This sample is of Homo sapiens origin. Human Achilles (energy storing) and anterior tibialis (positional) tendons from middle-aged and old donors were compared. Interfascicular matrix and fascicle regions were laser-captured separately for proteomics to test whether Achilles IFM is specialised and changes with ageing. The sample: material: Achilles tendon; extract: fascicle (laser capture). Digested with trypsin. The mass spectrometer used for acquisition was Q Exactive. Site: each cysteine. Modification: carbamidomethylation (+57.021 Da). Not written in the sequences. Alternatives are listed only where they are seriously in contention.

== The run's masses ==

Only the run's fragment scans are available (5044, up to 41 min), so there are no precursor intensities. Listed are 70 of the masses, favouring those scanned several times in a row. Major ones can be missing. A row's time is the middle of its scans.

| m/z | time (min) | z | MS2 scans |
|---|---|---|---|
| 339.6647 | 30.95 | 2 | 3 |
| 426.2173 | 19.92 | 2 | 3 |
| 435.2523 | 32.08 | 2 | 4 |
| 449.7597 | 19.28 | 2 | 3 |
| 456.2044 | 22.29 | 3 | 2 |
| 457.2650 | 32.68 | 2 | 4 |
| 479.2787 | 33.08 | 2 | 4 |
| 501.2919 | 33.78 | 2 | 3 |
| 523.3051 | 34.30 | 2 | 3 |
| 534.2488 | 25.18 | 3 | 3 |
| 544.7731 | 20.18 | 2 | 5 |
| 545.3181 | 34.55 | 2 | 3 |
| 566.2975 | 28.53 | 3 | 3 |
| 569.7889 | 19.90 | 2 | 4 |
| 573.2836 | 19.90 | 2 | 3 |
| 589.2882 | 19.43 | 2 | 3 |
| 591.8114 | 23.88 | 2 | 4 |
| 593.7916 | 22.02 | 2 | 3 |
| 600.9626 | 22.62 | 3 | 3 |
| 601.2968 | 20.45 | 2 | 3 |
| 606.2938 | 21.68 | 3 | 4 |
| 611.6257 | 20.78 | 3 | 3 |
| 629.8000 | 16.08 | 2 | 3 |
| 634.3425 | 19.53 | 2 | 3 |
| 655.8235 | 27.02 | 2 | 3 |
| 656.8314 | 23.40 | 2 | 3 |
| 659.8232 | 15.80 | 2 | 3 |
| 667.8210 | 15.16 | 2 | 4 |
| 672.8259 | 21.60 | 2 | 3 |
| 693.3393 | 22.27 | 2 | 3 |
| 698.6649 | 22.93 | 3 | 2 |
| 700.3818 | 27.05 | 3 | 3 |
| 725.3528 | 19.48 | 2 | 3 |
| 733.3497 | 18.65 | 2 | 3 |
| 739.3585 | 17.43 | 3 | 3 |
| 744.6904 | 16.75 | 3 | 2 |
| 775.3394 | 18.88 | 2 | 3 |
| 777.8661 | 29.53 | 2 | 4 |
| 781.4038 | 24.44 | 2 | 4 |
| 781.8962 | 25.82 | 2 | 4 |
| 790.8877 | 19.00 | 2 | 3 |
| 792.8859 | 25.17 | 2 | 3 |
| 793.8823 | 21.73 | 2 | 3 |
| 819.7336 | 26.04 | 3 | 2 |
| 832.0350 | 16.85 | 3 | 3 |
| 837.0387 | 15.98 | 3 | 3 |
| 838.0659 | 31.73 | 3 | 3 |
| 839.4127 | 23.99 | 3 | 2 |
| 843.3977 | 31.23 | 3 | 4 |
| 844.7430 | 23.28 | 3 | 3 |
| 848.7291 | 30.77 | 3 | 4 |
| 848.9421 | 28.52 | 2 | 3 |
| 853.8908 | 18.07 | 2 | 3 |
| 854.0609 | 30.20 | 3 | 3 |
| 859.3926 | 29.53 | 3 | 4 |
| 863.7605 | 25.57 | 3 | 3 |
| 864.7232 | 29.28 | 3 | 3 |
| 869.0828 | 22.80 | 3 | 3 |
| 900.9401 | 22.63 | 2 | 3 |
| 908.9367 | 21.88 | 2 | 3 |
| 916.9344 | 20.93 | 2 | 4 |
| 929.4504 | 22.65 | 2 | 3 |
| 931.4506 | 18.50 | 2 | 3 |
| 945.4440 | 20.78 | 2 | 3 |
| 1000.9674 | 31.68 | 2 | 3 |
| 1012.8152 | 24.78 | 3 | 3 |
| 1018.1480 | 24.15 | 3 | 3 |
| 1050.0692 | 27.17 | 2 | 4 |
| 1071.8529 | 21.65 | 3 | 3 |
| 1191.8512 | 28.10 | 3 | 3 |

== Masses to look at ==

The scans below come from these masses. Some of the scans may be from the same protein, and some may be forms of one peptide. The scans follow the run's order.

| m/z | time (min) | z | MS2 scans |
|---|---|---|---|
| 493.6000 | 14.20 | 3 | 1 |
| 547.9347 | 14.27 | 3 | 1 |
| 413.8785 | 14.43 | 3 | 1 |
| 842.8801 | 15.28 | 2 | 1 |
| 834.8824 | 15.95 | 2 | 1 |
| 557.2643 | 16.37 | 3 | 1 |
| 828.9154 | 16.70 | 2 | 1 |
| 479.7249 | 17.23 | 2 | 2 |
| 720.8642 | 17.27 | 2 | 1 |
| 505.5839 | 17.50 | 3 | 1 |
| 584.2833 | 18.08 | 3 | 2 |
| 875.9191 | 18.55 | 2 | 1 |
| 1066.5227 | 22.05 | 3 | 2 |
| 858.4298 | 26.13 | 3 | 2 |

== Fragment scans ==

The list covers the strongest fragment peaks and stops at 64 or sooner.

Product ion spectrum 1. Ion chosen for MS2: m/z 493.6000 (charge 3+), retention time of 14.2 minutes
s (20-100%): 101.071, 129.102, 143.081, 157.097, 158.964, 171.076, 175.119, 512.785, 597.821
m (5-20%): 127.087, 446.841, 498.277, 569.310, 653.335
Ranking:
  GVQGP[Oxidation]P[Oxidation]GPAGKP[Oxidation]GRR, 35%
From: Collagen alpha-1(V) chain (COL5A1, P20908), if the peptide is right
Ions assigned: 101.071 (Q immonium), 129.102 (a2), 143.081 (int. GP[Oxidation]-28), 157.097 (b2), 171.076 (int. GP[Oxidation]), 175.119 (y1), 512.785 (y10^2+), 569.310 (y11^2+), 597.821 (y12^2+), 653.335 (y13-17^2+)

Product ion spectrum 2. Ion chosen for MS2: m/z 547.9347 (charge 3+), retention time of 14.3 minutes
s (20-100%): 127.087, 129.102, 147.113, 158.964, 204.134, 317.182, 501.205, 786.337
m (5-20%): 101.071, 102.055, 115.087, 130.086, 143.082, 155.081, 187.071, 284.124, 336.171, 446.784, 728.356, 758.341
Ranking:
  GDRGDVGEKGPEGAP[Oxidation]GK, 40%
From: Collagen alpha-1(II) chain (COL2A1, P02458), if the peptide is right
Ions assigned: 102.055 (E immonium), 127.087 (int. GP-28), 129.102 (y1-18), 130.086 (y1-17), 147.113 (y1), 155.081 (int. GP), 187.071 (int. GE), 204.134 (y2), 284.124 (int. GPE), 317.182 (y3), 336.171 (y7^2+), 501.205 (b5), 728.356 (y8), 758.341 (a8), 786.337 (b8)

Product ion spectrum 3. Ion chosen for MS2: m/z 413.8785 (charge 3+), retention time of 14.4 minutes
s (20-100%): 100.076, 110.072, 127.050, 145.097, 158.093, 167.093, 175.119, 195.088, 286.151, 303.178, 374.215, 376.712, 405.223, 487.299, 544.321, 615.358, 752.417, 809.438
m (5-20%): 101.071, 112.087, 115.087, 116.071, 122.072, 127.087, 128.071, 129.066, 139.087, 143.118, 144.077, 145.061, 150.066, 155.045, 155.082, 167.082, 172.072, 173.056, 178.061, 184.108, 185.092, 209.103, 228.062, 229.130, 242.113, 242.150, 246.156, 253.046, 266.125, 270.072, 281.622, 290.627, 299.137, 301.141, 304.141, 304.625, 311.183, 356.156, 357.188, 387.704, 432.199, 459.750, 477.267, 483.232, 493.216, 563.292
Ranking: no peptide assigned

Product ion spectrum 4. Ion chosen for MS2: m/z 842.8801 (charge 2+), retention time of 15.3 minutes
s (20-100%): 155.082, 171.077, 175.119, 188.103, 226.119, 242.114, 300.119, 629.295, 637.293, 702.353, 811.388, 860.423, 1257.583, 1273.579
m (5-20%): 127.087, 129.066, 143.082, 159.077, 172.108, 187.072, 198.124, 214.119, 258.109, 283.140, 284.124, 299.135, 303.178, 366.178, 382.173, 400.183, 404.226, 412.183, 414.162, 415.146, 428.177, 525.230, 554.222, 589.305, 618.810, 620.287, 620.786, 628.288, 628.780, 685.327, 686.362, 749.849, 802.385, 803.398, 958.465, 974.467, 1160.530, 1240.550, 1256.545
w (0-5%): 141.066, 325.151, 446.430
Ranking:
  GEPGAP[Oxidation]GENGTP[Oxidation]GQTGAR, 35%
  GEP[Oxidation]GAPGENGTP[Oxidation]GQTGAR, 35%
These differ only in where the modification sits.
From: Collagen alpha-2(I) chain (COL1A2, P08123), if the peptide is right
Ions assigned, taking the likeliest candidate: 159.077 (a2), 175.119 (y1), 187.072 (b2), 226.119 (int. PGA), 242.114 (int. GAP[Oxidation]), 284.124 (b3), 299.135 (int. P[Oxidation]GQ), 300.119 (int. P[Oxidation]GE), 303.178 (y3), 400.183 (int. TP[Oxidation]GQ), 404.226 (y4), 412.183 (b5), 414.162 (int. P[Oxidation]GEN), 525.230 (b6), 589.305 (y6), 628.288 (y13-18^2+), 628.780 (y13-17^2+), 637.293 (y13^2+), 685.327 (y7-17), 702.353 (y7), 749.849 (y16^2+), 803.398 (y8), 860.423 (y9), 974.467 (y10), 1160.530 (y12), 1256.545 (y13-17), 1273.579 (y13)

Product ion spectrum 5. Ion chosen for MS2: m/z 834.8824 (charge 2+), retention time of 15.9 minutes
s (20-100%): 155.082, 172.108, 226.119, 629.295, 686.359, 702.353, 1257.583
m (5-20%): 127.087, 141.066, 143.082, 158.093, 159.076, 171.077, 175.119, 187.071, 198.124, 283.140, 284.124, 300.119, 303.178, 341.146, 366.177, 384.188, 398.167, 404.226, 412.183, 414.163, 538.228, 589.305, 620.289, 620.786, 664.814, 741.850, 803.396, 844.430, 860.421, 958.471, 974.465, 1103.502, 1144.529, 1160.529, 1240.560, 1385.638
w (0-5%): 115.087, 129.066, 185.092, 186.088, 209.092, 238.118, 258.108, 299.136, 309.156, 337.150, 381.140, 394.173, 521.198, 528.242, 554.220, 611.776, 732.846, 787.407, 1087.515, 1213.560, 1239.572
Ranking:
  GEPGAPGENGTP[Oxidation]GQTGAR, 50%
  GEPGAP[Oxidation]GENGTPGQTGAR, 20%
These differ only in where the modification sits.
From: Collagen alpha-2(I) chain (COL1A2, P08123), if the peptide is right
Ions assigned, taking the likeliest candidate: 127.087 (int. PG-28), 129.066 (int. GA), 143.082 (int. P[Oxidation]G-28), 155.082 (int. PG), 158.093 (y1-17), 159.076 (a2), 171.077 (int. P[Oxidation]G), 175.119 (y1), 186.088 (int. GQ), 187.071 (b2), 226.119 (int. PGA), 283.140 (int. GAPG), 284.124 (b3), 299.136 (int. P[Oxidation]GQ), 303.178 (y3), 341.146 (b4), 384.188 (a5), 394.173 (b5-18), 398.167 (int. PGEN), 404.226 (y4), 412.183 (b5), 528.242 (int. P[Oxidation]GQTGA), 589.305 (y6), 620.289 (y13-18^2+), 620.786 (y13-17^2+), 629.295 (y13^2+), 664.814 (y14^2+), 702.353 (y7), 732.846 (y16-18^2+), 741.850 (y16^2+), 803.396 (y8), 860.421 (y9), 974.465 (y10), 1103.502 (y11), 1160.529 (y12), 1239.572 (y13-18), 1240.560 (y13-17), 1257.583 (y13), 1385.638 (y15)

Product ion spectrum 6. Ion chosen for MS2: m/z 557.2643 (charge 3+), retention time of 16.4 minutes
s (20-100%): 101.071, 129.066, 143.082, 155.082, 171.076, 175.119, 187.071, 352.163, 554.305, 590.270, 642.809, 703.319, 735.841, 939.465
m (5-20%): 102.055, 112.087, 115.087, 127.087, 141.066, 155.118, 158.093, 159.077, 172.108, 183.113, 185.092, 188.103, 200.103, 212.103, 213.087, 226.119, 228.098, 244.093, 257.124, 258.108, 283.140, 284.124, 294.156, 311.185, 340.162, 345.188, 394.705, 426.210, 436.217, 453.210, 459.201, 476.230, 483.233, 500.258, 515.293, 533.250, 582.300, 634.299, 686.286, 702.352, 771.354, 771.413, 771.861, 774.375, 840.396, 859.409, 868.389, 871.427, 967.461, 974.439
Ranking:
  GAAGEPGRDGVP[Oxidation]GGP[Oxidation]GMR, 70%
From: Collagen alpha-1(III) chain (COL3A1, P02461), if the peptide is right
Ions assigned: 101.071 (a2), 102.055 (E immonium), 112.087 (R-17 immonium), 115.087 (int. AA-28), 127.087 (int. PG-28), 129.066 (b2), 143.082 (int. AA), 155.082 (int. PG), 158.093 (y1-17), 159.077 (int. GE-28), 171.076 (int. P[Oxidation]G), 172.108 (a3), 175.119 (y1), 187.071 (int. GE), 200.103 (b3), 228.098 (int. P[Oxidation]GG), 257.124 (b4), 258.108 (int. AGE), 284.124 (int. GEP), 311.185 (int. PGR), 340.162 (b8-17^2+), 352.163 (y7^2+), 426.210 (int. PGRD), 459.201 (y4-17), 476.230 (y4), 483.233 (int. PGRDG), 533.250 (y5), 582.300 (int. PGRDGV), 590.270 (y6), 634.299 (y13-17^2+), 642.809 (y13^2+), 686.286 (y7-17), 703.319 (y7), 735.841 (y15^2+), 771.354 (y16^2+), 771.861 (y16^2+ isotope), 840.396 (a10), 859.409 (y9), 868.389 (b10), 939.465 (a11), 967.461 (b11), 974.439 (y10)

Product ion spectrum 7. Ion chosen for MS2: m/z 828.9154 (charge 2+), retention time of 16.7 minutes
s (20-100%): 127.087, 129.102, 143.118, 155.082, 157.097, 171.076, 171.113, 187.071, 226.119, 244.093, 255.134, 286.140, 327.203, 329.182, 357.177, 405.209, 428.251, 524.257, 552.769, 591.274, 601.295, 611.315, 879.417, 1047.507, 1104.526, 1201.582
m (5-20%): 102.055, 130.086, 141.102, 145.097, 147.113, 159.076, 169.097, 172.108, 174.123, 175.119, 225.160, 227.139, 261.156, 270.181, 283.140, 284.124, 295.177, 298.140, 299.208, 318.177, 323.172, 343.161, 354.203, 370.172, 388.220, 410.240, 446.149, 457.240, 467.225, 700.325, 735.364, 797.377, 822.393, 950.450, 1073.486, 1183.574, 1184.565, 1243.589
Ranking: no reliable match

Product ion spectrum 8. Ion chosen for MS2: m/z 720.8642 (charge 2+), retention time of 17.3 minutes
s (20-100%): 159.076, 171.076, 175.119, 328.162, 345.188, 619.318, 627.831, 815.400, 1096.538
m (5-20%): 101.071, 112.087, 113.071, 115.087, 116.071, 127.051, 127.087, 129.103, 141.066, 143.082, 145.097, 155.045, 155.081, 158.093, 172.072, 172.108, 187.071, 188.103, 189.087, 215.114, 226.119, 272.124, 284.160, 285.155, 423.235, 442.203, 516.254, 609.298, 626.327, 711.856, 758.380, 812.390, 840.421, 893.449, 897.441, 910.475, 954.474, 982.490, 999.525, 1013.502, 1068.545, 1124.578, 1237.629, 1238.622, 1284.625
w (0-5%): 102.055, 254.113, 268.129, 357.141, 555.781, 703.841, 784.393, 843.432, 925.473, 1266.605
Ranking:
  GEP[Oxidation]GLRGEIGNP[Oxidation]GR, 75%
From: Collagen alpha-2(I) chain (COL1A2, P08123), if the peptide is right
Ions assigned: 102.055 (E immonium), 112.087 (R-17 immonium), 143.082 (int. P[Oxidation]G-28), 158.093 (y1-17), 159.076 (a2), 171.076 (int. P[Oxidation]G), 172.072 (int. GN), 175.119 (y1), 187.071 (b2), 215.114 (y2-17), 272.124 (a3), 284.160 (int. P[Oxidation]GL), 285.155 (int. IGN), 328.162 (y3-17), 345.188 (y3), 357.141 (b4), 442.203 (y4-17), 516.254 (y5), 609.298 (b6-17), 619.318 (y12-17^2+), 626.327 (b6), 627.831 (y12^2+), 711.856 (precursor-18^2+), 758.380 (y7), 784.393 (a8), 812.390 (b8), 815.400 (y8), 925.473 (b9), 954.474 (y9-17), 982.490 (b10), 1068.545 (a11), 1096.538 (b11), 1124.578 (y11-17), 1237.629 (y12-17), 1238.622 (y12-17 isotope), 1266.605 (b13)

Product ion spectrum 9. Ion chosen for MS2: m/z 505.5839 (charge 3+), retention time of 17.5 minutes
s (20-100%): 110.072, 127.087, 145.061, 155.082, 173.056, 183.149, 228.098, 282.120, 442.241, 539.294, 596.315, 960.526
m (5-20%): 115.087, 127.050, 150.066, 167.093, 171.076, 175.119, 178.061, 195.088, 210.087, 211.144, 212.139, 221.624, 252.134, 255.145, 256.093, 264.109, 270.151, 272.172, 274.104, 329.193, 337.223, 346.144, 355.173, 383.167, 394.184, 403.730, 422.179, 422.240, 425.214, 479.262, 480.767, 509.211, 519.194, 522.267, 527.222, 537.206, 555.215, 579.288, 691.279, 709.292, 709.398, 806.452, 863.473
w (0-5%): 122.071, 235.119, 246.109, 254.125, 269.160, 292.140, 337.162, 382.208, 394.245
Ranking:
  DGTSGHPGPIGPP[Oxidation]GPR, 90%
From: Collagen alpha-1(III) chain (COL3A1, P02461)
Ions assigned: 110.072 (H immonium), 127.087 (int. PG-28), 145.061 (a2), 155.082 (int. PG), 167.093 (int. GH-28), 171.076 (int. P[Oxidation]G), 173.056 (b2), 175.119 (y1), 183.149 (int. PI-28), 195.088 (int. GH), 211.144 (int. PI), 221.624 (y4^2+), 235.119 (int. HP), 246.109 (a3), 252.134 (int. PGP), 255.145 (y2-17), 256.093 (b3-18), 264.109 (int. SGH-18), 270.151 (y5^2+), 272.172 (y2), 274.104 (b3), 282.120 (int. SGH), 292.140 (int. GHP), 329.193 (y3), 346.144 (b8-18^2+), 383.167 (int. TSGH), 403.730 (y8^2+), 422.240 (int. PGPIG), 425.214 (y4-17), 442.241 (y4), 480.767 (y10^2+), 522.267 (y5-17), 527.222 (a6), 537.206 (b6-18), 539.294 (y5), 555.215 (b6), 579.288 (y6-17), 596.315 (y6), 691.279 (b8-18), 709.292 (b8), 709.398 (y7), 806.452 (y8), 863.473 (y9), 960.526 (y10)

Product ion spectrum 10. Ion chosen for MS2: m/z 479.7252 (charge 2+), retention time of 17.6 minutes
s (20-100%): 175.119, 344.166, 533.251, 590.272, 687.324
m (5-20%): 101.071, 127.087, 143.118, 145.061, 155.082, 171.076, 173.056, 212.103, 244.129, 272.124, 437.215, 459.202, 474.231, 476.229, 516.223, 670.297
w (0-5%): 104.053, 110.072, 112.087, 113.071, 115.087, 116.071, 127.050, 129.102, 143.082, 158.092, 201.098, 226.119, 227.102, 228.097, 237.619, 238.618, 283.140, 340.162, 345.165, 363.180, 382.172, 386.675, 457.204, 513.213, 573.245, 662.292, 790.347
Ranking:
  DGVPGGP[Oxidation]GMR, 90%
From: Collagen alpha-1(III) chain (COL3A1, P02461)
Ions assigned: 104.053 (M immonium), 112.087 (R-17 immonium), 127.087 (int. PG-28), 143.082 (int. GP[Oxidation]-28), 145.061 (a2), 155.082 (int. PG), 158.092 (y1-17), 171.076 (int. GP[Oxidation]), 173.056 (b2), 175.119 (y1), 212.103 (int. PGG), 228.097 (int. GGP[Oxidation]), 244.129 (a3), 272.124 (b3), 344.166 (y7^2+), 363.180 (y3), 382.172 (int. PGGP[Oxidation]G), 459.202 (y4-17), 476.229 (y4), 513.213 (int. PGGP[Oxidation]GM), 516.223 (y5-17), 533.251 (y5), 573.245 (y6-17), 590.272 (y6), 670.297 (y7-17), 687.324 (y7)

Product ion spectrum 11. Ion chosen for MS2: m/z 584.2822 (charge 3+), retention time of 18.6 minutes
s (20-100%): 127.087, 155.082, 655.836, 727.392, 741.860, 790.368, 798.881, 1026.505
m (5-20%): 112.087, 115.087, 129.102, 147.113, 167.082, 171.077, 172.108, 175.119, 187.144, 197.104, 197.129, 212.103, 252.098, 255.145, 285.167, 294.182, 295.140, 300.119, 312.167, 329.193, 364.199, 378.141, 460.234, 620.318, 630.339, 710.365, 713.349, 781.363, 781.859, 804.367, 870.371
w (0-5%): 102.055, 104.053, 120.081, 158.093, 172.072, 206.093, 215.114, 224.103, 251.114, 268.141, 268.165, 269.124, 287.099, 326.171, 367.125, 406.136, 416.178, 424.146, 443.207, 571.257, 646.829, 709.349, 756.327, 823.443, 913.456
Ranking:
  GPNGDAGRP[Oxidation]GEPGLMGPR, 90%
From: Collagen alpha-2(I) chain (COL1A2, P08123)
Ions assigned: 102.055 (E immonium), 104.053 (M immonium), 112.087 (R-17 immonium), 127.087 (a2), 155.082 (b2), 158.093 (y1-17), 171.077 (int. P[Oxidation]G), 172.072 (int. NG), 175.119 (y1), 212.103 (int. PN), 251.114 (b3-18), 252.098 (b3-17), 255.145 (y2-17), 268.165 (int. PGL), 269.124 (b3), 285.167 (int. AGR), 287.099 (int. NGD), 300.119 (int. P[Oxidation]GE), 312.167 (y3-17), 329.193 (y3), 364.199 (y7^2+), 424.146 (b5-17), 443.207 (y4-17), 460.234 (y4), 620.318 (y12^2+), 630.339 (y6), 646.829 (y13-18^2+), 655.836 (y13^2+), 710.365 (y7-17), 713.349 (y14^2+), 727.392 (y7), 741.860 (y15^2+), 790.368 (y16-17^2+), 798.881 (y16^2+), 913.456 (y9), 1026.505 (y10)

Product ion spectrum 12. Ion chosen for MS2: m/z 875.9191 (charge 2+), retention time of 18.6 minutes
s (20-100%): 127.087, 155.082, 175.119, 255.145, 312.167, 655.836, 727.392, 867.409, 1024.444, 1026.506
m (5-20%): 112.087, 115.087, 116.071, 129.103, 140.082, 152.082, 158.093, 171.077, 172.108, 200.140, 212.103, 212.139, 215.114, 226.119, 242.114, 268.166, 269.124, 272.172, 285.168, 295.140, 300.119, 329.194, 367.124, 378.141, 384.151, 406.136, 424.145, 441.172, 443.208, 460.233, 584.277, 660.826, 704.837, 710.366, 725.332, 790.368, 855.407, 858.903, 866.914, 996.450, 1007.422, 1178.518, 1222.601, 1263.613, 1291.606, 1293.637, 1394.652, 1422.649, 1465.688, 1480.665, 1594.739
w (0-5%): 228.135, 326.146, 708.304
The same neutral mass as scan 11, in a different charge state and at about the same time. The peaks in common include that scan's b2, b3, y1, y3, y4, y7, y10 and y13^2+.
Ranking:
  GPNGDAGRP[Oxidation]GEPGLMGPR, 70%
From: Collagen alpha-2(I) chain (COL1A2, P08123), if the peptide is right
Ions assigned: 112.087 (R-17 immonium), 127.087 (a2), 155.082 (b2), 158.093 (y1-17), 171.077 (int. P[Oxidation]G), 175.119 (y1), 212.103 (int. PN), 255.145 (y2-17), 268.166 (int. PGL), 269.124 (b3), 272.172 (y2), 285.168 (int. AGR), 300.119 (int. P[Oxidation]GE), 312.167 (y3-17), 326.146 (b4), 329.194 (y3), 384.151 (int. PNGD), 424.145 (b5-17), 441.172 (b5), 443.208 (y4-17), 460.233 (y4), 655.836 (y13^2+), 704.837 (y14-17^2+), 708.304 (b8-17), 710.366 (y7-17), 725.332 (b8), 727.392 (y7), 790.368 (y16-17^2+), 866.914 (precursor-18^2+), 867.409 (precursor-17^2+), 996.450 (a11), 1007.422 (b11-17), 1024.444 (b11), 1026.506 (y10), 1178.518 (b13), 1222.601 (y12-17), 1263.613 (a14), 1291.606 (b14), 1293.637 (y13-17), 1394.652 (a15), 1422.649 (b15), 1465.688 (y15-17)

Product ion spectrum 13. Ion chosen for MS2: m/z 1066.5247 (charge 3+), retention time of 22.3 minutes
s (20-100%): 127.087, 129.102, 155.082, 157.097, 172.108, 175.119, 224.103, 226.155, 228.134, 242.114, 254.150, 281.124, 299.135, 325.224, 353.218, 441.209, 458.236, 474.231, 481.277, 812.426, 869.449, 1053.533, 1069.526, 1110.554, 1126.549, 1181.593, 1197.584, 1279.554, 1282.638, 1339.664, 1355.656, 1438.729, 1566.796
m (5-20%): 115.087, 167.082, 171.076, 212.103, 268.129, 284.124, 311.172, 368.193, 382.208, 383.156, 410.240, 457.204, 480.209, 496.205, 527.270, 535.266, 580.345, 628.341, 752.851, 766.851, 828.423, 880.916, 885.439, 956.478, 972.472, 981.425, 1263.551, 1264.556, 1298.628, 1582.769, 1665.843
Ranking:
  GPSGPP[Oxidation]GPDGNKGEP[Oxidation]GVVGAVGTAGPSGPSGLPGER, 50%
  GPSGP[Oxidation]P[Oxidation]GPDGNKGEPGVVGAVGTAGPSGPSGLPGER, 10%
  GPSGPP[Oxidation]GP[Oxidation]DGNKGEPGVVGAVGTAGPSGPSGLPGER, 10%
These differ only in where the modification sits.
From: Collagen alpha-2(I) chain (COL1A2, P08123), if the peptide is right
Ions assigned, taking the likeliest candidate: 127.087 (a2), 129.102 (int. GV-28), 155.082 (b2), 157.097 (int. GV), 171.076 (int. P[Oxidation]G), 175.119 (y1), 224.103 (b3-18), 228.134 (int. VGA), 242.114 (b3), 268.129 (int. GPP[Oxidation]), 281.124 (b4-18), 284.124 (int. PGE), 299.135 (b4), 383.156 (int. P[Oxidation]GPD), 441.209 (y4-17), 458.236 (y4), 480.209 (int. PP[Oxidation]GPD), 527.270 (y11^2+), 628.341 (y6), 766.851 (b17^2+), 812.426 (y8), 869.449 (y9), 956.478 (y10), 1053.533 (y11), 1110.554 (y12), 1181.593 (y13), 1263.551 (b14), 1264.556 (b14 isotope), 1282.638 (y14), 1339.664 (y15), 1438.729 (y16), 1566.796 (y18), 1665.843 (y19)

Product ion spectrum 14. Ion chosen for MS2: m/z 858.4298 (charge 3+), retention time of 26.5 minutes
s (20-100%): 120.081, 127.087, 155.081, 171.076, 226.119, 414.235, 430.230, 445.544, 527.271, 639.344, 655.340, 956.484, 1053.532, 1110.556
Ranking:
  GSDGSVGPVGPAGPIGSAGPPGFP[Oxidation]GAP[Oxidation]GPK, 20%
  GSDGSVGPVGPAGPIGSAGPP[Oxidation]GFPGAP[Oxidation]GPK, 15%
These differ only in where the modification sits.
From: Collagen alpha-2(I) chain (COL1A2, P08123), if the peptide is right
Ions assigned, taking the likeliest candidate: 120.081 (F immonium), 127.087 (int. GP-28), 155.081 (int. GP), 171.076 (int. P[Oxidation]G), 226.119 (int. GPA), 414.235 (y4), 527.271 (y11^2+), 655.340 (y7), 956.484 (y10), 1053.532 (y11), 1110.556 (y12)

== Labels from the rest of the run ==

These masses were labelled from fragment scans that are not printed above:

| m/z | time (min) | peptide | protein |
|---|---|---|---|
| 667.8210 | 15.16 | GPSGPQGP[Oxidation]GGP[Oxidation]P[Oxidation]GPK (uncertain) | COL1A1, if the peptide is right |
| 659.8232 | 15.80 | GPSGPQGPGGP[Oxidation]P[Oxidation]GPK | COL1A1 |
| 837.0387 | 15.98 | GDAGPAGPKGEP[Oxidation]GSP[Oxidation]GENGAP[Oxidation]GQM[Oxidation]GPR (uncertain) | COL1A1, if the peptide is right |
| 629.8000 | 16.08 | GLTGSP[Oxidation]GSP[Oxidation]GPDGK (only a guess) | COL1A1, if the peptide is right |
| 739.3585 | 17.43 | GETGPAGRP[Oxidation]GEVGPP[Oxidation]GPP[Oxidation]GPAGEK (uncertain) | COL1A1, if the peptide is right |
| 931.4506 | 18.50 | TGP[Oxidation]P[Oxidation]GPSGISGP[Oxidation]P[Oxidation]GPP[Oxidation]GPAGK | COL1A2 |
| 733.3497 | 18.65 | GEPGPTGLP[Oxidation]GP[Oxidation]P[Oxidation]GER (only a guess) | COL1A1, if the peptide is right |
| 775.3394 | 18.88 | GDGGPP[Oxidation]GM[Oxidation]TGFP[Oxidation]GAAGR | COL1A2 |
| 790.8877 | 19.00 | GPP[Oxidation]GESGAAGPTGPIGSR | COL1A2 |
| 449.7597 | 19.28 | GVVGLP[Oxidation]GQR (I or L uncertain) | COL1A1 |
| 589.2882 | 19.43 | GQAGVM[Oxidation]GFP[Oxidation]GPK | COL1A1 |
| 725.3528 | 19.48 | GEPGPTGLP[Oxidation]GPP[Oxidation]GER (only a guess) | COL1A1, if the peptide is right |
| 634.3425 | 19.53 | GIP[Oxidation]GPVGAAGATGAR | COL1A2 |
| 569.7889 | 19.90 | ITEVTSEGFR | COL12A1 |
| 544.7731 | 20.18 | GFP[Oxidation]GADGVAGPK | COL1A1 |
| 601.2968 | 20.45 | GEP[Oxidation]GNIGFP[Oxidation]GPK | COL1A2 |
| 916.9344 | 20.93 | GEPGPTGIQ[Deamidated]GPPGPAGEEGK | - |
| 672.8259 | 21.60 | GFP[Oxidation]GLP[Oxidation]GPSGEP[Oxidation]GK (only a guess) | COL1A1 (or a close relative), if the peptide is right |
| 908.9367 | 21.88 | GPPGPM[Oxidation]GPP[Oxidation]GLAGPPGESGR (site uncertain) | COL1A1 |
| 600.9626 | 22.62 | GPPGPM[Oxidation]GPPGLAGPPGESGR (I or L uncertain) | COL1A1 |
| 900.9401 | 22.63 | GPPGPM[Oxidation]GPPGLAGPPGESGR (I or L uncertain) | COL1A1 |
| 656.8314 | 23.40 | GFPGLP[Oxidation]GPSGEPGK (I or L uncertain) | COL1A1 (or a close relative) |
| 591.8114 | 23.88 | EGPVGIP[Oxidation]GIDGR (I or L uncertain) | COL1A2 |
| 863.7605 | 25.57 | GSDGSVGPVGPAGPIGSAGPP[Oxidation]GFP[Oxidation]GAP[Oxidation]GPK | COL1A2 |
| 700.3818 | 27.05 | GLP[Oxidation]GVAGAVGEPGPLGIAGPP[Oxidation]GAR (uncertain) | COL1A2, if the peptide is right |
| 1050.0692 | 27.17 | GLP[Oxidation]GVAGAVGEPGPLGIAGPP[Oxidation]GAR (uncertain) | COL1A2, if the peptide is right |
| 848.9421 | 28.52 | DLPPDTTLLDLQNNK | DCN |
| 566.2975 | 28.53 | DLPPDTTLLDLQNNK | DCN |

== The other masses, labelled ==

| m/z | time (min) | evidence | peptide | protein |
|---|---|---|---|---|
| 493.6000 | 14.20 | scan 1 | GVQGP[Oxidation]P[Oxidation]GPAGKP[Oxidation]GRR (only a guess) | COL5A1, if the peptide is right |
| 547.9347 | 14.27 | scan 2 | GDRGDVGEKGPEGAP[Oxidation]GK (only a guess) | COL2A1, if the peptide is right |
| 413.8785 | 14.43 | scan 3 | no label | - |
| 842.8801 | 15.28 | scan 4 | GEPGAP[Oxidation]GENGTP[Oxidation]GQTGAR (only a guess) | COL1A2, if the peptide is right |
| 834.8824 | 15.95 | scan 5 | GEPGAPGENGTP[Oxidation]GQTGAR (only a guess) | COL1A2, if the peptide is right |
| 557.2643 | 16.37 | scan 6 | GAAGEPGRDGVP[Oxidation]GGP[Oxidation]GMR (uncertain) | COL3A1, if the peptide is right |
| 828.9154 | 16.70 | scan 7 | no label | - |
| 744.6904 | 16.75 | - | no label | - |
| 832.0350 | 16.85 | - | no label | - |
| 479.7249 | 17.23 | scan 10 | DGVPGGP[Oxidation]GMR | COL3A1 |
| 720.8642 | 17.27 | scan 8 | GEP[Oxidation]GLRGEIGNP[Oxidation]GR (uncertain) | COL1A2, if the peptide is right |
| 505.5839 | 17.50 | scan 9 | DGTSGHPGPIGPP[Oxidation]GPR | COL3A1 |
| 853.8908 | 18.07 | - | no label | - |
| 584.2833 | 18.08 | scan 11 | GPNGDAGRP[Oxidation]GEPGLMGPR | COL1A2 |
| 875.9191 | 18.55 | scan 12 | GPNGDAGRP[Oxidation]GEPGLMGPR (uncertain) | COL1A2, if the peptide is right |
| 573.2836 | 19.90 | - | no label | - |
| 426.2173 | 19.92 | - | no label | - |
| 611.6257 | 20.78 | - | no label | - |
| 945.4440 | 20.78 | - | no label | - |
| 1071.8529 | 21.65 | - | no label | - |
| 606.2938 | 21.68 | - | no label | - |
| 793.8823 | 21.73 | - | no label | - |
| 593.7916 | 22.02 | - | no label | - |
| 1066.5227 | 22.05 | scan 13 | GPSGPP[Oxidation]GPDGNKGEP[Oxidation]GVVGAVGTAGPSGPSGLPGER (uncertain) | COL1A2, if the peptide is right |
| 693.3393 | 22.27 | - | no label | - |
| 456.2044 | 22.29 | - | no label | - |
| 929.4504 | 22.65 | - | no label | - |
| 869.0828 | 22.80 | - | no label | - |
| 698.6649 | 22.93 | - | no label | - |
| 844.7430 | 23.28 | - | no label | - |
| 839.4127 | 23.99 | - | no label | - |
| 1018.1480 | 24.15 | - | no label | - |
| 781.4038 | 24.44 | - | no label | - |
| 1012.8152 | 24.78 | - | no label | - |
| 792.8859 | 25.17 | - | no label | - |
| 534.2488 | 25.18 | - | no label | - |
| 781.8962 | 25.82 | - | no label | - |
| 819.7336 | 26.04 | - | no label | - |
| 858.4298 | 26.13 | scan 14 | GSDGSVGPVGPAGPIGSAGPPGFP[Oxidation]GAP[Oxidation]GPK (only a guess) | COL1A2, if the peptide is right |
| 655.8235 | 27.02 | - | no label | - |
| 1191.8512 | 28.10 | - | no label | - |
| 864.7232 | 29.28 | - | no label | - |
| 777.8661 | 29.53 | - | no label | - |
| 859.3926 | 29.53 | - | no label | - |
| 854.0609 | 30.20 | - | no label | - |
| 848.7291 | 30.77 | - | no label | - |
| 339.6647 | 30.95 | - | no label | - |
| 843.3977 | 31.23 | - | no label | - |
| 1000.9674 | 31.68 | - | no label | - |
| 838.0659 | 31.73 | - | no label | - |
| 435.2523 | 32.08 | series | probably a PEG-type polymer or detergent, one of a series with steps of C2H4O | - |
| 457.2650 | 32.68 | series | probably a PEG-type polymer or detergent, one of a series with steps of C2H4O | - |
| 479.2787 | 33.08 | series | probably a PEG-type polymer or detergent, one of a series with steps of C2H4O | - |
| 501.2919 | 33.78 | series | probably a PEG-type polymer or detergent, one of a series with steps of C2H4O | - |
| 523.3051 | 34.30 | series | probably a PEG-type polymer or detergent, one of a series with steps of C2H4O | - |
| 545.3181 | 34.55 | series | probably a PEG-type polymer or detergent, one of a series with steps of C2H4O | - |

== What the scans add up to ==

- Scans 9 and 10: 2 peptides of Collagen alpha-1(III) chain (COL3A1, P02461). These scans cover residues 527-536 and 1151-1166 of its 1466 residues. Scan 6 may belong here too.